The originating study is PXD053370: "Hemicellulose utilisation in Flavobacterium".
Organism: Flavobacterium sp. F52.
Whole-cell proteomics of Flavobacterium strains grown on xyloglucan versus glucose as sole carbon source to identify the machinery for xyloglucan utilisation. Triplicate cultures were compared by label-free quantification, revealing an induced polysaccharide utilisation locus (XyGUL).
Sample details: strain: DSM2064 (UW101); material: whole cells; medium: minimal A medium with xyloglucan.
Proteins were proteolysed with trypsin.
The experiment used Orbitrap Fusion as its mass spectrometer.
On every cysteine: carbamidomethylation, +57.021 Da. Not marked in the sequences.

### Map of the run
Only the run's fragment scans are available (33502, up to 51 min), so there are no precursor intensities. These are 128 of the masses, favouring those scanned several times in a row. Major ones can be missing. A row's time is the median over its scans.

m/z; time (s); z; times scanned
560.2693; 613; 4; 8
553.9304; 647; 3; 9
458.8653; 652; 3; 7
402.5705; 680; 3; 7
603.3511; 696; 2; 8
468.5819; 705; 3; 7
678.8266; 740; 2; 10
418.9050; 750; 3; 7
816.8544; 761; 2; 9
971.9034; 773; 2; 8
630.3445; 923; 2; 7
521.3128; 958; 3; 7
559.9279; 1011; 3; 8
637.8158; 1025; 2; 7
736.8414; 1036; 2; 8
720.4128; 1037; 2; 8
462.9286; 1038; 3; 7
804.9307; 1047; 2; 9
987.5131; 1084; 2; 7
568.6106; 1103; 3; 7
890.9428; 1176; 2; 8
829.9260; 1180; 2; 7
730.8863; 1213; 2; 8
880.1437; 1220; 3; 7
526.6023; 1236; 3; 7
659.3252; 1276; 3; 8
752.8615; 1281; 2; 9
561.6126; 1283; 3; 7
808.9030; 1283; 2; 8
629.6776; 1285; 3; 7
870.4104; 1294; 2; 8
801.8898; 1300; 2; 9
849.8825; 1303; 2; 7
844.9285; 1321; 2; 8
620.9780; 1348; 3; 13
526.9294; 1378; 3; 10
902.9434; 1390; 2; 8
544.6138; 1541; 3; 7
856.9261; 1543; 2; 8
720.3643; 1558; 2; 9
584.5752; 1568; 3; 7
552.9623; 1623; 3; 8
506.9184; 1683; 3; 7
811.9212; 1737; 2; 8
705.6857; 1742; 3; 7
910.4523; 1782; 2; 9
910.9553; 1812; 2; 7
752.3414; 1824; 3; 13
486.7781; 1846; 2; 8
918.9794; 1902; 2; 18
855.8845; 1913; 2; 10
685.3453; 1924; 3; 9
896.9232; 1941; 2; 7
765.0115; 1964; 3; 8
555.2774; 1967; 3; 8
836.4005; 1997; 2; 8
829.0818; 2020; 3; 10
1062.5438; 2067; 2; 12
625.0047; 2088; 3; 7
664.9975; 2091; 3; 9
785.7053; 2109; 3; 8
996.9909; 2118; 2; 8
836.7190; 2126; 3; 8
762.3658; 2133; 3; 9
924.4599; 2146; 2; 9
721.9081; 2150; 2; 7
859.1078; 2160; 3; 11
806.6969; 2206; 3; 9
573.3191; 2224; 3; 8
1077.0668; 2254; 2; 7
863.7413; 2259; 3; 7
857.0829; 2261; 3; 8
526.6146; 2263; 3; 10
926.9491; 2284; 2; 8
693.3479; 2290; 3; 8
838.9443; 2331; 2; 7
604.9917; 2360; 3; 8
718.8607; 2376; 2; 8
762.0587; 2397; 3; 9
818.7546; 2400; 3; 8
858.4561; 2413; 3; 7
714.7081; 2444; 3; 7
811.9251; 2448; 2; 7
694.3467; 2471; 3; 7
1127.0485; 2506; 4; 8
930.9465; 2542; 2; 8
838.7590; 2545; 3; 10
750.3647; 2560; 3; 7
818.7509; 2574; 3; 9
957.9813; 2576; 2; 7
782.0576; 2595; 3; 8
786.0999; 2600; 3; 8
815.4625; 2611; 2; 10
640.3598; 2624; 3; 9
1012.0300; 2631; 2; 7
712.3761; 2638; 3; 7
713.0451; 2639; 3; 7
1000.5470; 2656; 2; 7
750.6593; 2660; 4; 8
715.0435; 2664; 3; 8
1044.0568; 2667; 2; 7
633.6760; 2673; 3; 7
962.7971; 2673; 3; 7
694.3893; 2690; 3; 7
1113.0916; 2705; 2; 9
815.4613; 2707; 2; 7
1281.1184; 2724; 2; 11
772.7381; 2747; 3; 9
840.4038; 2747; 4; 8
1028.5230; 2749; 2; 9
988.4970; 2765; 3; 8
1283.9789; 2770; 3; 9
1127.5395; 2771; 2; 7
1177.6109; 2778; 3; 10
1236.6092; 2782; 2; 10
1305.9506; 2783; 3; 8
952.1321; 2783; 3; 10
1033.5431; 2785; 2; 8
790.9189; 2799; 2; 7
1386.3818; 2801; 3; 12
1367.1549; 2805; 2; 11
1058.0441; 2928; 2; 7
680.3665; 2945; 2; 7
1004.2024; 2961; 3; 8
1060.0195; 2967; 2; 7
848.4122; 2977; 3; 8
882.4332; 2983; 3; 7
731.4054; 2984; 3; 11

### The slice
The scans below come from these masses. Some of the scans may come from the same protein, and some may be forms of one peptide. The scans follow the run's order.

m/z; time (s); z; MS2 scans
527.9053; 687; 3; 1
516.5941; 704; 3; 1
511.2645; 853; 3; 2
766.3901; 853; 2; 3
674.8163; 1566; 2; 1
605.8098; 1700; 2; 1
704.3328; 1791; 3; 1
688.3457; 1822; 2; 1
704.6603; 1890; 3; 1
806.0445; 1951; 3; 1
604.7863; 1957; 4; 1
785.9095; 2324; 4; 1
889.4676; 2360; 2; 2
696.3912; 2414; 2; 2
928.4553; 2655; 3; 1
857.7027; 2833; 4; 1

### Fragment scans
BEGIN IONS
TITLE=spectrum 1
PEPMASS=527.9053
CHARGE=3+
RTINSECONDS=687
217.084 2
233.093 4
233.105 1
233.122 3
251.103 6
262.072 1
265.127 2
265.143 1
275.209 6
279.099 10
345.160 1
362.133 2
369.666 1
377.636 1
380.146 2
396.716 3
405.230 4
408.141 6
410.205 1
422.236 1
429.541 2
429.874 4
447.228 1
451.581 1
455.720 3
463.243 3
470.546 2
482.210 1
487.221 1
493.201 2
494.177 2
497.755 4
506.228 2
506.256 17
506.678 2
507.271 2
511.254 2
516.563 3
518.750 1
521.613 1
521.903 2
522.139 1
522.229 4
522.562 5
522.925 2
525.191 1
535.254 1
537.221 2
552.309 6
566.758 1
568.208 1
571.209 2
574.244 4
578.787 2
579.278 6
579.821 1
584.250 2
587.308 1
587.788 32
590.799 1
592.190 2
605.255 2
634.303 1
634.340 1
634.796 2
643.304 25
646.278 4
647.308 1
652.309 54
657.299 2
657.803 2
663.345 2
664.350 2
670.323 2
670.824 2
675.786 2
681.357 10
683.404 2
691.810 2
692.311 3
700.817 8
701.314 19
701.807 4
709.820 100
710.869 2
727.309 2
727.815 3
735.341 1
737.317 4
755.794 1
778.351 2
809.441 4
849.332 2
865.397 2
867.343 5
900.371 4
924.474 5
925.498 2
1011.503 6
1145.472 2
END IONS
Peptide call: YDEYSDKENYKK
ID confidence: firm
Peak labels: a2 = 251.103, y2 = 275.209, b2 = 279.099, a3 = 380.146, y6-NH3²⁺ = 396.716, y6²⁺ = 405.230, b3 = 408.141, y8-NH3²⁺ = 497.755, y8²⁺ = 506.256, parent-H2O³⁺ = 521.903, parent-NH3³⁺ = 522.229, parent-NH3³⁺ M+1 = 522.562, y4 = 552.309, b4 = 571.209, y9-H2O²⁺ = 578.787, y9-NH3²⁺ = 579.278, y9²⁺ = 587.788, y10-H2O²⁺ = 643.304, y10²⁺ = 652.309, y5-H2O = 663.345, y5 = 681.357, y11-H2O²⁺ = 700.817, y11-NH3²⁺ = 701.314, y11²⁺ = 709.820, y6 = 809.441, y7 = 924.474, y8 = 1011.503

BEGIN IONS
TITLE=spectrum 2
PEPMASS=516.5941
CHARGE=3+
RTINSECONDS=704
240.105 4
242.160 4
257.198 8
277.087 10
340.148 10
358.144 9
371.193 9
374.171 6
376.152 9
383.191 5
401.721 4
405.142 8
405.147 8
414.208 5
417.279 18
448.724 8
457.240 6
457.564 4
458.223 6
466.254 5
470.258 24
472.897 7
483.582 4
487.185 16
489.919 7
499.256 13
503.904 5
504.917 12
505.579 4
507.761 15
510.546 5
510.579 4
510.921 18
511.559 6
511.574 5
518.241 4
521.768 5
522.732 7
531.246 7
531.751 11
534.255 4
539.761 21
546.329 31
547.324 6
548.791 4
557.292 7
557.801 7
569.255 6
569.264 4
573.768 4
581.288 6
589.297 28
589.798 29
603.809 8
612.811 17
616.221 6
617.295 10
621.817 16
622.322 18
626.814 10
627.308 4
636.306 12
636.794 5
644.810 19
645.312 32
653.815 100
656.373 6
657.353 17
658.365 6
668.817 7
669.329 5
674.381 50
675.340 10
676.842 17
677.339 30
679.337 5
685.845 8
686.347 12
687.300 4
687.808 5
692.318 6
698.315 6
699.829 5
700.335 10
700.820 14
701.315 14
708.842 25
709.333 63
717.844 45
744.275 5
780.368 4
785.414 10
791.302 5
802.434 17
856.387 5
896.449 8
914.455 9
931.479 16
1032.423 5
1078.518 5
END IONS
Peptide call: LQEVM[Oxidation]EQQEAAKK
ID confidence: firm
Peak labels: y2-H2O = 257.198, internal-EVM[Oxidation]-H2O = 358.144, b3 = 371.193, internal-EVM[Oxidation] = 376.152, y7²⁺ = 401.721, internal-M[Oxidation]EQ = 405.142, y4 = 417.279, y8-H2O²⁺ = 457.240, b4 = 470.258, y9-CH4SO²⁺ = 507.761, parent-NH3³⁺ = 510.921, y9-NH3²⁺ = 531.246, y9²⁺ = 539.761, y5 = 546.329, y10-CH4SO²⁺ = 557.292, y10²⁺ = 589.297, y10²⁺ M+1 = 589.798, b5 = 617.295, y11-CH4SO²⁺ = 621.817, y11-CH4SO²⁺ M+1 = 622.322, y11-H2O²⁺ = 644.810, y11-NH3²⁺ = 645.312, y11²⁺ = 653.815, y6-H2O = 656.373, y6-NH3 = 657.353, y6 = 674.381, y12-CH4SO²⁺ = 685.845, y12-CH4SO²⁺ M+1 = 686.347, y12-H2O²⁺ = 708.842, y12-NH3²⁺ = 709.333, y12²⁺ = 717.844, y7-NH3 = 785.414, y7 = 802.434, b7-H2O = 856.387, y8-NH3 = 914.455, y8 = 931.479, y9 = 1078.518

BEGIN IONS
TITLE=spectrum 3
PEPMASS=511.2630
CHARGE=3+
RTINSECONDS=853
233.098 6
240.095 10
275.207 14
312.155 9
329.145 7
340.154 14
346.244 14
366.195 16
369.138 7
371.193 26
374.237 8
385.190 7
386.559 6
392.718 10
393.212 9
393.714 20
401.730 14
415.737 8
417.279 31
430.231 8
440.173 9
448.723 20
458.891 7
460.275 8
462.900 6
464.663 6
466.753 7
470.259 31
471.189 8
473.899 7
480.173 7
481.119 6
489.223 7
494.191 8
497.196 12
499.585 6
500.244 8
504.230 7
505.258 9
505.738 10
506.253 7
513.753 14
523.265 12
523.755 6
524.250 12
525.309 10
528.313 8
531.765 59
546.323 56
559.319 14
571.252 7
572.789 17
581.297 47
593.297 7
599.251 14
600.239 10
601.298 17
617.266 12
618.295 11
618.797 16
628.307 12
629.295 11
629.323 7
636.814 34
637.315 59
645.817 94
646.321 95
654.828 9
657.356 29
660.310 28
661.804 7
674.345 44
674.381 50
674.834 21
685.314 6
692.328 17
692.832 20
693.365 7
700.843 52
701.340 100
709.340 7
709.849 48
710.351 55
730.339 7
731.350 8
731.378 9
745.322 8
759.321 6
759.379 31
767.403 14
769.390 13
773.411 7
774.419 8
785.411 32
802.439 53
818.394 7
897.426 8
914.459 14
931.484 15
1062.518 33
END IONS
Against scan 2, this peptide measures about 15.99 Da lighter. Recurring here: that scan's b3, b4, y4, y5, y6, y7, y7²⁺ and y8. Moved by the same mass, divided by the ion's charge: scan 2's b5 to 601.298, y9 to 1062.518, y9²⁺ to 531.765, y10²⁺ to 581.297, y11²⁺ to 645.817.
Peptide call: LQEVMEQQEAAKK
ID confidence: firm
Peak labels: y2 = 275.207, internal-QEA = 329.145, y3 = 346.244, b3 = 371.193, y7-H2O²⁺ = 392.718, y7-NH3²⁺ = 393.212, y7²⁺ = 401.730, y4 = 417.279, b4 = 470.259, parent-H2O³⁺ = 505.258, y5-H2O = 528.313, y9²⁺ = 531.765, y5 = 546.323, y10-NH3²⁺ = 572.789, y10²⁺ = 581.297, b5 = 601.298, y11-H2O²⁺ = 636.814, y11-NH3²⁺ = 637.315, y11²⁺ = 645.817, y11²⁺ M+1 = 646.321, y6-NH3 = 657.356, y6 = 674.381, y12-H2O²⁺ = 700.843, y12-NH3²⁺ = 701.340, y12²⁺ = 709.849, y12²⁺ M+1 = 710.351, b6 = 730.339, y7-NH3 = 785.411, y7 = 802.439, y8-NH3 = 914.459, y8 = 931.484, y9 = 1062.518
Likely interfering peptide: MKREDVVDNANIK, 3+, precursor 511.27. Ions: y3 = 374.237, y5 = 559.319, b5 = 660.310, y6 = 674.345, b6 = 759.379, y7 = 773.411

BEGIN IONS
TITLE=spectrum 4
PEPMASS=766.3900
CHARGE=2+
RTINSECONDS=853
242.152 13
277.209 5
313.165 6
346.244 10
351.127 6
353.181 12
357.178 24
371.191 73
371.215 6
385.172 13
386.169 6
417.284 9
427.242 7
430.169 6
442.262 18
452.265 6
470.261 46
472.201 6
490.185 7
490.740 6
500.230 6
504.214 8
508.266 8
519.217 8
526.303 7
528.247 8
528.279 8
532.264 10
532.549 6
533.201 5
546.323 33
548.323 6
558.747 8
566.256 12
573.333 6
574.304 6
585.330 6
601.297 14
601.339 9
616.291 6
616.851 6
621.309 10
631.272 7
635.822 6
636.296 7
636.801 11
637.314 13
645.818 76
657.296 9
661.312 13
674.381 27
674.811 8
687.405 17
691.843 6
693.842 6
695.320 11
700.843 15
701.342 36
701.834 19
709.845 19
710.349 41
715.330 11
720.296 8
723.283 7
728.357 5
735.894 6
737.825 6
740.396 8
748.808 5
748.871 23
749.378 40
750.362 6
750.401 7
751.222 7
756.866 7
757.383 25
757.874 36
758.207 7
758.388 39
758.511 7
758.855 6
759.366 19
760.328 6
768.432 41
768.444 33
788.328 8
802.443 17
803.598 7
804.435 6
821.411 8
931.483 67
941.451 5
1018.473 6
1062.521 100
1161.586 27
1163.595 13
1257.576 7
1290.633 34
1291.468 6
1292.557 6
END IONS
The same neutral mass as scan 3, at another charge and at about the same time. Shared peaks include that scan's y4, y5, y6, y7, y8, y9, y11²⁺ and y12²⁺.
Peptide call: LQEVMEQQEAAKK
ID confidence: firm
Peak labels: b2 = 242.152, y3 = 346.244, b3-H2O = 353.181, internal-QEV = 357.178, b3 = 371.191, y4 = 417.284, a4 = 442.262, b4 = 470.261, y5 = 546.323, b5 = 601.297, y11-NH3²⁺ = 637.314, y11²⁺ = 645.818, y6 = 674.381, y12-H2O²⁺ = 700.843, y12-NH3²⁺ = 701.342, y12²⁺ = 709.845, parent-H2O²⁺ = 757.383, parent-NH3²⁺ = 757.874, y7 = 802.443, y8 = 931.483, y9 = 1062.521, y10 = 1161.586, b11 = 1257.576, y11 = 1290.633

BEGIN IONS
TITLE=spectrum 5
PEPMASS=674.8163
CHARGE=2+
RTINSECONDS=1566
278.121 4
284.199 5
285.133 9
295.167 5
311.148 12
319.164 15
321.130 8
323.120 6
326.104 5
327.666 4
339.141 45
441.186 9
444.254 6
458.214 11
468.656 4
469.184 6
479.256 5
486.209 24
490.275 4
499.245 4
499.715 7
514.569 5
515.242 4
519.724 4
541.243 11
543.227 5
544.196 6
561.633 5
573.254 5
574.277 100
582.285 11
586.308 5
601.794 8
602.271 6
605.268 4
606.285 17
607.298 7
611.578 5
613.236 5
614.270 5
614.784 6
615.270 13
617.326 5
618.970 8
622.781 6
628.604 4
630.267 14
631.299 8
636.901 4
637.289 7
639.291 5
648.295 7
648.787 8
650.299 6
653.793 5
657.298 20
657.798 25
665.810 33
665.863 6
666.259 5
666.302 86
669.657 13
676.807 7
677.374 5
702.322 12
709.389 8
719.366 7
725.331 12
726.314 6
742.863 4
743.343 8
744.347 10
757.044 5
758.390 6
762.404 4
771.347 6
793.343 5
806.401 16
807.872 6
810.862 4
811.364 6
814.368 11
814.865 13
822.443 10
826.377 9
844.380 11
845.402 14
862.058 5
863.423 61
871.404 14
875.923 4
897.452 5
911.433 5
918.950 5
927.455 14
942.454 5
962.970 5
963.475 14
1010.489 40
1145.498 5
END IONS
Peptide call: SNHFGSLTWDGK
ID confidence: firm
Peak labels: internal-HF = 285.133, a3 = 311.148, y3 = 319.164, b3-H2O = 321.130, b3 = 339.141, a4 = 458.214, b4-NH3 = 469.184, b4 = 486.209, b5 = 543.227, b10²⁺ = 573.254, y10²⁺ = 574.277, y5 = 606.285, b6-NH3 = 613.236, y11-NH3²⁺ = 622.781, b6 = 630.267, y11²⁺ = 631.299, parent-H2O²⁺ = 665.810, parent-NH3²⁺ = 666.302, y6 = 719.366, b7-H2O = 725.331, b7-NH3 = 726.314, b7 = 743.343, y7 = 806.401, b8-H2O = 826.377, b8 = 844.380, y8-H2O = 845.402, y8 = 863.423, y9 = 1010.489, b10 = 1145.498

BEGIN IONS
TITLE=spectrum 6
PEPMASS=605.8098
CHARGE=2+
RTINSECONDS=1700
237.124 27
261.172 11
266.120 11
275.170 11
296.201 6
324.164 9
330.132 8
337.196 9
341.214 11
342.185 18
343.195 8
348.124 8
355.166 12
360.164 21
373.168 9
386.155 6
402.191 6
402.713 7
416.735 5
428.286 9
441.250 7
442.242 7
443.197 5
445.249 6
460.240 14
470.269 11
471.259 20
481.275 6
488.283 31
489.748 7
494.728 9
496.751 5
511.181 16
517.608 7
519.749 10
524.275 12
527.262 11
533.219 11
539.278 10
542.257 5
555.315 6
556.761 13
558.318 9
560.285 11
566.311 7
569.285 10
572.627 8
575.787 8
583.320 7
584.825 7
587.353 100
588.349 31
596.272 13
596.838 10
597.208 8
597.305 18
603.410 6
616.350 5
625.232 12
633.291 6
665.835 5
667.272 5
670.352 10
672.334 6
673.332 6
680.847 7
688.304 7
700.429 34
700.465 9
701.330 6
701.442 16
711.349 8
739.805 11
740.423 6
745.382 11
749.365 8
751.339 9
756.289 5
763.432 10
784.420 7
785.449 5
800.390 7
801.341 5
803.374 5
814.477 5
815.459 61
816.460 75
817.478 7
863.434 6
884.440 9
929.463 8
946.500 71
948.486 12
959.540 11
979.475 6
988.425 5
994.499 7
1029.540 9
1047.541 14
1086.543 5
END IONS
Peptide call: YTMDIVQNVK
ID confidence: firm
Peak labels: a2 = 237.124, internal-IVQ = 341.214, y3-NH3 = 343.195, y4-H2O = 470.269, y4-NH3 = 471.259, y4 = 488.283, b4 = 511.181, y9²⁺ = 524.275, y5 = 587.353, parent-NH3²⁺ = 597.305, y6 = 700.429, y7 = 815.459, y8-NH3 = 929.463, y8 = 946.500, y9-H2O = 1029.540, y9 = 1047.541

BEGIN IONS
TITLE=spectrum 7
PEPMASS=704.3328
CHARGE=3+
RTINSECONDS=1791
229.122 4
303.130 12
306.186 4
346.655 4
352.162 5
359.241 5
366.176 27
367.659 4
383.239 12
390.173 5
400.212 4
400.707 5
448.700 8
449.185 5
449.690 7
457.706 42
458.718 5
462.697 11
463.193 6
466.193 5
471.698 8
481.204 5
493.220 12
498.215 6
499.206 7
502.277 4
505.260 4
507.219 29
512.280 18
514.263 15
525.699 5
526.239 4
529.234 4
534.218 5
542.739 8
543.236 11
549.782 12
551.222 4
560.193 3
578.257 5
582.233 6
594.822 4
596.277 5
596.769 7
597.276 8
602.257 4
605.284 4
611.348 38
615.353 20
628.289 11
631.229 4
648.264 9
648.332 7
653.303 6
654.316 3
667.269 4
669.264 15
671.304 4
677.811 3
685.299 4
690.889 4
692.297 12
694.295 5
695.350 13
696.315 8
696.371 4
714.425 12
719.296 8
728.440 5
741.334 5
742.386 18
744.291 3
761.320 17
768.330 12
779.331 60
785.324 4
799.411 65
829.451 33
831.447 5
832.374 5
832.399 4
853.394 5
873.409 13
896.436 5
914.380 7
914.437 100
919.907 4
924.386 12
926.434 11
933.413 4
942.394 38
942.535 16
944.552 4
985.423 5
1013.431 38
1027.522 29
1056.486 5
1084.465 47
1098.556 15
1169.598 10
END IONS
Peptide call: VEHPDNSYAALDGMVEHVK
ID confidence: firm
Peak labels: b2 = 229.122, b6²⁺ = 346.655, b3 = 366.176, y3 = 383.239, b7²⁺ = 390.173, y7²⁺ = 400.212, b8-H2O²⁺ = 462.697, b8-NH3²⁺ = 463.193, b8²⁺ = 471.698, b9-H2O²⁺ = 498.215, y9-H2O²⁺ = 505.260, b9²⁺ = 507.219, y4 = 512.280, y9²⁺ = 514.263, b10-NH3²⁺ = 534.218, b10²⁺ = 542.739, b10²⁺ M+1 = 543.236, y10²⁺ = 549.782, b5 = 578.257, y5 = 611.348, internal-PDNSYA = 648.264, b13²⁺ = 685.299, b6 = 692.297, y6 = 742.386, b7-H2O = 761.320, b7 = 779.331, y7 = 799.411, y16²⁺ = 873.409, y8-H2O = 896.436, y8 = 914.437, b8-H2O = 924.386, b17²⁺ = 933.413, b8 = 942.394, b9 = 1013.431, y9 = 1027.522, b10 = 1084.465, y10 = 1098.556, y11 = 1169.598

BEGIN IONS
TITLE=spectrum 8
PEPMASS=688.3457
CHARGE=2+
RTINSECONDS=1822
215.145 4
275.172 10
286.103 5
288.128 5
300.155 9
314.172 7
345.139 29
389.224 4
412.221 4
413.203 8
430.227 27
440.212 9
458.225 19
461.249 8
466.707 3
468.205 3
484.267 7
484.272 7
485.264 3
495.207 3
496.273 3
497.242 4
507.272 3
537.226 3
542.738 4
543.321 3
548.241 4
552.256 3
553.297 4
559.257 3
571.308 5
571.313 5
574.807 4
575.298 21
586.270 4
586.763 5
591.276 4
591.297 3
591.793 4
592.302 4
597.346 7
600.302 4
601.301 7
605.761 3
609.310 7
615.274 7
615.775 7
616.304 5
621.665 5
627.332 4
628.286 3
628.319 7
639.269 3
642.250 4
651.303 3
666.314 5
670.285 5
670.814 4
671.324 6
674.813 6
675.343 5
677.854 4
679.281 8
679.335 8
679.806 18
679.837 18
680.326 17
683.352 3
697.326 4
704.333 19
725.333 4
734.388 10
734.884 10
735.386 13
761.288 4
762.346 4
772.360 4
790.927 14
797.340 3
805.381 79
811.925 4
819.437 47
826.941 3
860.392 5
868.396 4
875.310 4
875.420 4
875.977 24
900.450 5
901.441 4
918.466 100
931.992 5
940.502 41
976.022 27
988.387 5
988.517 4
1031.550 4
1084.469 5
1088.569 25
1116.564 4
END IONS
Peptide call: SAEGILTENWQK
ID confidence: firm
Peak labels: y2 = 275.172, internal-EGI = 300.155, b4 = 345.139, a5 = 430.227, b5-H2O = 440.212, b5 = 458.225, y3 = 461.249, y8-H2O²⁺ = 507.272, b6-H2O = 553.297, b6 = 571.308, y4 = 575.298, y10-H2O²⁺ = 600.302, y10²⁺ = 609.310, parent-H2O²⁺ = 679.335, parent-NH3²⁺ = 679.837, y5 = 704.333, y6 = 805.381, y7-H2O = 900.450, y7-NH3 = 901.441, y7 = 918.466, y8 = 1031.550, y9 = 1088.569

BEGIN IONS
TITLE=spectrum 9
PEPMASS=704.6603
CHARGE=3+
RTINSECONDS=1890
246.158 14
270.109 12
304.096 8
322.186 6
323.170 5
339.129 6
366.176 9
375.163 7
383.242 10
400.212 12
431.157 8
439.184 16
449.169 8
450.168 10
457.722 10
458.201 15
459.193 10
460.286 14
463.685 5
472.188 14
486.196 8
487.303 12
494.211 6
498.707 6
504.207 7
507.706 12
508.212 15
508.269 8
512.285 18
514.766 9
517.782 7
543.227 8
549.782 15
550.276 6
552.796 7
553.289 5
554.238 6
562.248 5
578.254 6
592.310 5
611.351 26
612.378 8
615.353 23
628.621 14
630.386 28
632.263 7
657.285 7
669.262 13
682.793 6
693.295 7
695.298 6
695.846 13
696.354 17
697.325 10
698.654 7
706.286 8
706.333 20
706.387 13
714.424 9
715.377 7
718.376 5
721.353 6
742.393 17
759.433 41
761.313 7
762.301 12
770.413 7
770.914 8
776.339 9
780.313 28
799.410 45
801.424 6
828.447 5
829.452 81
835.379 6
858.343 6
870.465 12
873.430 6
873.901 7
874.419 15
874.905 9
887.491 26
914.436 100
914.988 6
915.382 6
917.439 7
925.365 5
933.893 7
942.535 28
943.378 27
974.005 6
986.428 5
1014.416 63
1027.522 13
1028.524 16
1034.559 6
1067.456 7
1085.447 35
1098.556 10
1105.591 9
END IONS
Compared with scan 7, this peptide measures about 0.98 Da heavier. Shared peaks include that scan's y5, y6, y7, y7²⁺, y8, y9, y10 and y10²⁺. Moved by the same mass, divided by the ion's charge: that scan's b7 to 780.313, b8 to 943.378, b8²⁺ to 472.188, b9 to 1014.416, b9²⁺ to 507.706.
Peptide call: VEHPDN[Deamidated]SYAALDGMVEHVK
ID confidence: good
Peak labels: internal-DGM = 304.096, b3 = 366.176, y3 = 383.242, y7²⁺ = 400.212, y8²⁺ = 457.722, b8-NH3²⁺ = 463.685, b8²⁺ = 472.188, b9-H2O²⁺ = 498.707, b9²⁺ = 507.706, y4 = 512.285, b10²⁺ = 543.227, y10²⁺ = 549.782, b5 = 578.254, y5 = 611.351, y17³⁺ = 628.621, b12²⁺ = 657.285, parent-H2O³⁺ = 698.654, y6 = 742.393, b7-H2O = 762.301, b7 = 780.313, y7 = 799.410, y16²⁺ = 873.901, y8 = 914.436, a8 = 915.382, b8-H2O = 925.365, b17²⁺ = 933.893, b8 = 943.378, b9 = 1014.416, y9 = 1027.522, y9 M+1 = 1028.524, b10-H2O = 1067.456, b10 = 1085.447, y10 = 1098.556

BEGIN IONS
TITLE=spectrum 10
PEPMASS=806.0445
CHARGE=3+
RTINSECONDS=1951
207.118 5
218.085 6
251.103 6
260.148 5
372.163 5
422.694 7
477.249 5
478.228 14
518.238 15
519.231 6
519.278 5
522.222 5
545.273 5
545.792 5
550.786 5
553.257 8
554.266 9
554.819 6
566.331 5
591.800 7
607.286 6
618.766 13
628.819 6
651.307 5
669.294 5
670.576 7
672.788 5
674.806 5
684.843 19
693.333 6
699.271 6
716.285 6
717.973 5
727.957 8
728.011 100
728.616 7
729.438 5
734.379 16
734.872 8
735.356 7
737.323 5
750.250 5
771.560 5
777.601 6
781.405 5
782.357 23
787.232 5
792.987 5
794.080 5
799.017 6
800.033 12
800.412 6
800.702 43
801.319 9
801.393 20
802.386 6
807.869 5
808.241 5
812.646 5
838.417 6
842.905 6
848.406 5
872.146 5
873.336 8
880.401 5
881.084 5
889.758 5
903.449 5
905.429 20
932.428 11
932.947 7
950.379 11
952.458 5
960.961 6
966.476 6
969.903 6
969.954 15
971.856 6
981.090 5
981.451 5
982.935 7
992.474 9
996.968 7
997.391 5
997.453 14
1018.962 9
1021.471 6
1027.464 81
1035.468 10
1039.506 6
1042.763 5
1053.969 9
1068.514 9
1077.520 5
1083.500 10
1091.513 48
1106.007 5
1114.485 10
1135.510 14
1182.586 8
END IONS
Peptide call: AYKDENNDVWLFRPDENYK
ID confidence: firm
Peak labels: b4 = 478.228, y4 = 553.257, b11²⁺ = 674.806, y17³⁺ = 728.011, parent-H2O³⁺ = 800.033, y13²⁺ = 848.406, y7-H2O = 903.449, y14²⁺ = 905.429, b15²⁺ = 932.428, b8 = 950.379, y15-H2O²⁺ = 960.961, y15²⁺ = 969.954, b16²⁺ = 996.968, y16-NH3²⁺ = 1018.962, y16²⁺ = 1027.464, b17²⁺ = 1053.969, y8 = 1068.514, y17²⁺ = 1091.513, b18²⁺ = 1135.510

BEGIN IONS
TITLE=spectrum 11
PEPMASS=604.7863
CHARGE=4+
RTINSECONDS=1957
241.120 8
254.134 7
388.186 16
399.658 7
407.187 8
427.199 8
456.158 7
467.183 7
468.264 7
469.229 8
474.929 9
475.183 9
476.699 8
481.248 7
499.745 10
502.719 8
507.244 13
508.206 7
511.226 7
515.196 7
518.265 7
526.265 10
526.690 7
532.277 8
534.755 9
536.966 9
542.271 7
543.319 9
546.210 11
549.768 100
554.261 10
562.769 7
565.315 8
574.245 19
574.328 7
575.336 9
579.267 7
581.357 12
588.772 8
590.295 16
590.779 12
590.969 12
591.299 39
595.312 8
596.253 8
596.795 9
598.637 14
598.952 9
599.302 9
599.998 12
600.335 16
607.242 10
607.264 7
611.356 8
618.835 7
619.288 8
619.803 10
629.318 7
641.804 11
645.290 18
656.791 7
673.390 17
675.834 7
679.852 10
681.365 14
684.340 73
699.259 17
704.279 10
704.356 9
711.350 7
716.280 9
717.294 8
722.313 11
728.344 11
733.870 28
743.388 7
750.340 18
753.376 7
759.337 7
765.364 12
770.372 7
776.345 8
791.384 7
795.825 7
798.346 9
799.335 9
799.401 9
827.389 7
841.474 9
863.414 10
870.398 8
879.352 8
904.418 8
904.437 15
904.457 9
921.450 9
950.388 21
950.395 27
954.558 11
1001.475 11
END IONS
Peptide call: AYKDENNDVWLFRPDENYK
ID confidence: good
Peak labels: y3-NH3 = 407.187, b8-NH3²⁺ = 467.183, y8²⁺ = 534.755, y9²⁺ = 591.299, b5 = 607.264, y10-NH3²⁺ = 675.834, y10²⁺ = 684.340, b6-NH3 = 704.279, y11²⁺ = 733.870, y12²⁺ = 791.384, y7-NH3 = 904.418, y7 = 921.450, b8 = 950.388

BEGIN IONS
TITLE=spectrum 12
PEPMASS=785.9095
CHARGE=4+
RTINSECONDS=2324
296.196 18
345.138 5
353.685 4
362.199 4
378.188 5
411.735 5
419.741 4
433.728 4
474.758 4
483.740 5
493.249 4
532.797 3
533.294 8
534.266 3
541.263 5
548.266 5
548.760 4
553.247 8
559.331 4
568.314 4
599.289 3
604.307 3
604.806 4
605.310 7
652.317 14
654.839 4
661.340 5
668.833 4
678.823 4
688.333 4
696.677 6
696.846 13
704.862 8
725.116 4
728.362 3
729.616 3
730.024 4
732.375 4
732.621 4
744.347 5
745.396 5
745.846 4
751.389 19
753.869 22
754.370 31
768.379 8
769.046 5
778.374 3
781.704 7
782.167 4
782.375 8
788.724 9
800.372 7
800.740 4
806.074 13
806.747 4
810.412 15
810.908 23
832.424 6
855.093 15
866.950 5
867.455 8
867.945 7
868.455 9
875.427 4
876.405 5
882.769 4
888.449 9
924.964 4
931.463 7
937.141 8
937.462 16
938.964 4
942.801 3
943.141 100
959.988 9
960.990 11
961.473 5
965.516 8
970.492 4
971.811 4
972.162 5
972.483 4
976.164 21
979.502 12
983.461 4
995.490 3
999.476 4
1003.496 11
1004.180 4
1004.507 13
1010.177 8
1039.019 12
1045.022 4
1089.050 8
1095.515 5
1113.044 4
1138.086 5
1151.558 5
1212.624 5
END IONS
Peptide call: LTVPGNHFVVASGELINGQEVFSADHFKK
ID confidence: firm
Peak labels: b3-H2O = 296.196, internal-ASGE = 345.138, b8²⁺ = 433.728, b10²⁺ = 532.797, internal-PGNHF = 553.247, y4 = 559.331, b11²⁺ = 568.314, y10²⁺ = 604.307, y10²⁺ M+1 = 604.806, internal-PGNHFV = 652.317, y12-NH3²⁺ = 688.333, y12²⁺ = 696.846, b14²⁺ = 704.862, y27⁴⁺ = 732.375, y27⁴⁺ M+1 = 732.621, y6 = 745.396, y13²⁺ = 753.869, y13²⁺ M+1 = 754.370, y14²⁺ = 810.412, y14²⁺ M+1 = 810.908, y7 = 832.424, y15²⁺ = 866.950, y15²⁺ M+1 = 867.455, y26³⁺ = 943.141, y17²⁺ = 959.988, b9 = 965.516, y27³⁺ = 976.164, y8 = 979.502, y18²⁺ = 1003.496, y19²⁺ = 1039.019, y21²⁺ = 1138.086

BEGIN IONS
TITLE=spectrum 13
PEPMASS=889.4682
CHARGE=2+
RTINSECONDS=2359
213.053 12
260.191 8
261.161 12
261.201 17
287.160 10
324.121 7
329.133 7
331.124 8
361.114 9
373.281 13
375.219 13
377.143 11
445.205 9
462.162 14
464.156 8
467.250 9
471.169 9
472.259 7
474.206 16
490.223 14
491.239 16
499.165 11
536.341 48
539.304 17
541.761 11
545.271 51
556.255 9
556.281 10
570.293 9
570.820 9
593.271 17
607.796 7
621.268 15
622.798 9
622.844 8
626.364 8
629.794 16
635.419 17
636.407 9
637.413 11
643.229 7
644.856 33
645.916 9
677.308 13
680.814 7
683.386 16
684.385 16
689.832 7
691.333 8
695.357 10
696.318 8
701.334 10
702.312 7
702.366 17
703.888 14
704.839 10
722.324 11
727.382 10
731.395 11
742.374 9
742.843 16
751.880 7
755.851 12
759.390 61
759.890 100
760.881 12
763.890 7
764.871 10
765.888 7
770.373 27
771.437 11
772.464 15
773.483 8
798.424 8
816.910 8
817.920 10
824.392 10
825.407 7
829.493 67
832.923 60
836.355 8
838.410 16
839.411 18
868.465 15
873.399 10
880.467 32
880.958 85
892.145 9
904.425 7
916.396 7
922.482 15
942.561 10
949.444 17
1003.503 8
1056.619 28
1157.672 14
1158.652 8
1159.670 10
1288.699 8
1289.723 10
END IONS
Peptide call: LFNDMTNLGHVYIIK
ID confidence: firm
Peak labels: b2 = 261.161, internal-NDM = 361.114, y3 = 373.281, internal-FND = 377.143, internal-NDMT = 462.162, b4 = 490.223, y4 = 536.341, y10-NH3²⁺ = 570.820, a5 = 593.271, b5 = 621.268, y5 = 635.419, y11²⁺ = 644.856, y12²⁺ = 702.366, b6 = 722.324, y13²⁺ = 759.390, y13²⁺ M+1 = 759.890, y6 = 772.464, y7 = 829.493, y14²⁺ = 832.923, b7 = 836.355, parent-H2O²⁺ = 880.467, parent-NH3²⁺ = 880.958, y8 = 942.561, b8 = 949.444, y9 = 1056.619, y10 = 1157.672, y11 = 1288.699

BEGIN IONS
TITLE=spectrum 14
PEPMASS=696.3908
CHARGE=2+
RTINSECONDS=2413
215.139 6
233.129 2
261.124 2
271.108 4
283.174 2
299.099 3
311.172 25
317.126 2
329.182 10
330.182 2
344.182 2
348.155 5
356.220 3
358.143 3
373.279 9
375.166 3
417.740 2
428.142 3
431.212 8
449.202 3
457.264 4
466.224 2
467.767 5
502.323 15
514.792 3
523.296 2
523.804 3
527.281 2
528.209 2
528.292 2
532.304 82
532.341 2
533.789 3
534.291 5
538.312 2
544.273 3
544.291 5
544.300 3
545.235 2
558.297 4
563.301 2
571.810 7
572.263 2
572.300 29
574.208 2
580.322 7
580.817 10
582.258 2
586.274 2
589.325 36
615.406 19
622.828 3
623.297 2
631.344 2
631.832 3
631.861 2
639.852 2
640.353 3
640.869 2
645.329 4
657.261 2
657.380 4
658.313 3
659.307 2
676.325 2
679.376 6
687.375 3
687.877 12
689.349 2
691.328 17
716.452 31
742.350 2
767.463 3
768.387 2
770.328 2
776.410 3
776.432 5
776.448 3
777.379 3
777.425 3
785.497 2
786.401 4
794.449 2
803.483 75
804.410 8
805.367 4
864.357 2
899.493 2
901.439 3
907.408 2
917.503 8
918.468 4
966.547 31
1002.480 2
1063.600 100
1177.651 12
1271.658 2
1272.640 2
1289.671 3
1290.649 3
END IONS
Peptide call: LTNPYSTLELLK
ID confidence: firm
Peak labels: b2 = 215.139, internal-PY-CO = 233.129, internal-PY = 261.124, b3-H2O = 311.172, b3 = 329.182, internal-TLE = 344.182, internal-PYS = 348.155, internal-LEL = 356.220, y3 = 373.279, internal-NPY = 375.166, internal-STLE = 431.212, internal-PYST = 449.202, internal-TLEL = 457.264, y4 = 502.323, y9-H2O²⁺ = 523.296, y9²⁺ = 532.304, b5-NH3 = 572.263, y10-H2O²⁺ = 580.322, y10-NH3²⁺ = 580.817, y10²⁺ = 589.325, y5 = 615.406, y11-NH3²⁺ = 631.344, y11²⁺ = 639.852, y11²⁺ M+1 = 640.353, b6-H2O = 658.313, b6-NH3 = 659.307, b6 = 676.325, parent-H2O²⁺ = 687.375, parent-NH3²⁺ = 687.877, internal-PYSTLE = 691.328, y6 = 716.452, b7 = 777.379, y7 = 803.483, y8 = 966.547, b9-NH3 = 1002.480, y9 = 1063.600, y10 = 1177.651

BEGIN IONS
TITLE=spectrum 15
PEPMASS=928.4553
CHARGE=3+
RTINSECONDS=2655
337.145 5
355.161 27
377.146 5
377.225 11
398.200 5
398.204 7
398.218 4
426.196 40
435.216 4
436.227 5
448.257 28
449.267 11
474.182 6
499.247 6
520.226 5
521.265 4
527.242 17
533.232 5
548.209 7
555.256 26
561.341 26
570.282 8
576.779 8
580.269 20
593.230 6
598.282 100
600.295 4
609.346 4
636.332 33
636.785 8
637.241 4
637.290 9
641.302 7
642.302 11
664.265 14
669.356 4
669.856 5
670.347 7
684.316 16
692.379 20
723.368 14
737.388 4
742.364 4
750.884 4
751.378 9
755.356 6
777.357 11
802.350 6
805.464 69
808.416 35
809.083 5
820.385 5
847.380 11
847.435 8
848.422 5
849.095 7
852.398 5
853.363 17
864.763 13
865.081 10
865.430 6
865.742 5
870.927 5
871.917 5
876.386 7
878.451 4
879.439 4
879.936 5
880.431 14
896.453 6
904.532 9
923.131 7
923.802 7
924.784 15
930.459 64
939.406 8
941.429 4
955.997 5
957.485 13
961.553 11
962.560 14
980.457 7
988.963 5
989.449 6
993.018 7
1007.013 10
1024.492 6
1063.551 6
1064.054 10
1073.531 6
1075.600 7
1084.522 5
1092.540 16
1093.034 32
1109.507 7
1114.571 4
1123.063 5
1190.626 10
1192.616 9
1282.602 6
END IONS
Peptide call: unidentified
Part of the spectrum fits: TAPQEAPISEQEYFDNGVLMIAMVK, 3+, precursor 927.79. Ions: y3 = 377.225, b4 = 398.204, y4 = 448.257, b5 = 527.242, y5 = 561.341, b6 = 598.282, y6 = 692.379, y7 = 805.464, b8 = 808.416, y8 = 904.532, y9 = 961.553, b10 = 1024.492, y10 = 1075.600, y11 = 1190.626

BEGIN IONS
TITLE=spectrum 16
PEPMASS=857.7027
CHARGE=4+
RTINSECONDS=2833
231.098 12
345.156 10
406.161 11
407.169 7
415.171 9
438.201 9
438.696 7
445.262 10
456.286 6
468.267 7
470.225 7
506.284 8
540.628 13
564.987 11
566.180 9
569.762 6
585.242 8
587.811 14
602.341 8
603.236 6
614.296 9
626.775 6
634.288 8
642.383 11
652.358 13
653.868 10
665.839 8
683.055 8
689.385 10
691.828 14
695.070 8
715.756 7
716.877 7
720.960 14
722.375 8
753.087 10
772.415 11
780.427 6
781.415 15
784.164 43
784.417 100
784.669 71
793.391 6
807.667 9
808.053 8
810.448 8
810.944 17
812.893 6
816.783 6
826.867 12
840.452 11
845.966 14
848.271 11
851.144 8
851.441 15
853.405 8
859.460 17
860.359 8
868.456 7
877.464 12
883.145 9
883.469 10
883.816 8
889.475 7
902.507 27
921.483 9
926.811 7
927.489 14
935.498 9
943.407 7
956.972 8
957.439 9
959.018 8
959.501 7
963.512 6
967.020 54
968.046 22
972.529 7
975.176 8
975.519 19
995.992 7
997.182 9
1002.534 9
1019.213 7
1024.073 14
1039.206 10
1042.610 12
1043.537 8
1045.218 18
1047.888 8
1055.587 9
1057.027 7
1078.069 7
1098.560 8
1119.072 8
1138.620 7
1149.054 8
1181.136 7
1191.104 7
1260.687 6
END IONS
Peptide call: FFPLFEEASSNLIELASNLHEAVNLPLKER
ID confidence: good
Peak labels: y14³⁺ = 540.628, y5 = 642.383, b5 = 652.358, y28⁴⁺ = 784.164, y28⁴⁺ M+1 = 784.417, y28⁴⁺ M+2 = 784.669, y14²⁺ = 810.448, y15²⁺ = 845.966, y24³⁺ = 883.145, y16²⁺ = 902.507, y17²⁺ = 967.020, y26³⁺ = 975.176, y28³⁺ = 1045.218

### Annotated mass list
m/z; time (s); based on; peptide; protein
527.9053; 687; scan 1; YDEYSDKENYKK; -
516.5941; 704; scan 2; LQEVM[Oxidation]EQQEAAKK; -
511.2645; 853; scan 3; LQEVMEQQEAAKK; -
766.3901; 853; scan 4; LQEVMEQQEAAKK; -
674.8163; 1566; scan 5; SNHFGSLTWDGK; Cell shape-determining protein MreC (A0A444W340)
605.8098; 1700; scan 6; YTMDIVQNVK; -
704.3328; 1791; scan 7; VEHPDNSYAALDGMVEHVK; -
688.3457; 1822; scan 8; SAEGILTENWQK; -
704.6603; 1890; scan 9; VEHPDN[Deamidated]SYAALDGMVEHVK; -
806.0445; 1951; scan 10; AYKDENNDVWLFRPDENYK; -
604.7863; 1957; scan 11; AYKDENNDVWLFRPDENYK; -
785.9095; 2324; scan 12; LTVPGNHFVVASGELINGQEVFSADHFKK; -
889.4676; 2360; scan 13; LFNDMTNLGHVYIIK; Cell shape-determining protein MreC (A0A444W340)
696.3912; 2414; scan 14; LTNPYSTLELLK; -
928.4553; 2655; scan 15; not assigned; -
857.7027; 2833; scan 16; FFPLFEEASSNLIELASNLHEAVNLPLKER; Phosphate transport regulator related to PhoU (A0A1G5DR99)

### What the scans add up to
- Scans 5 and 13: 2 peptides of Cell shape-determining protein MreC (NU08_1056, A0A444W340, Flavobacterium anhuiense). These scans cover residues 174-185 and 243-257 of its 274 residues.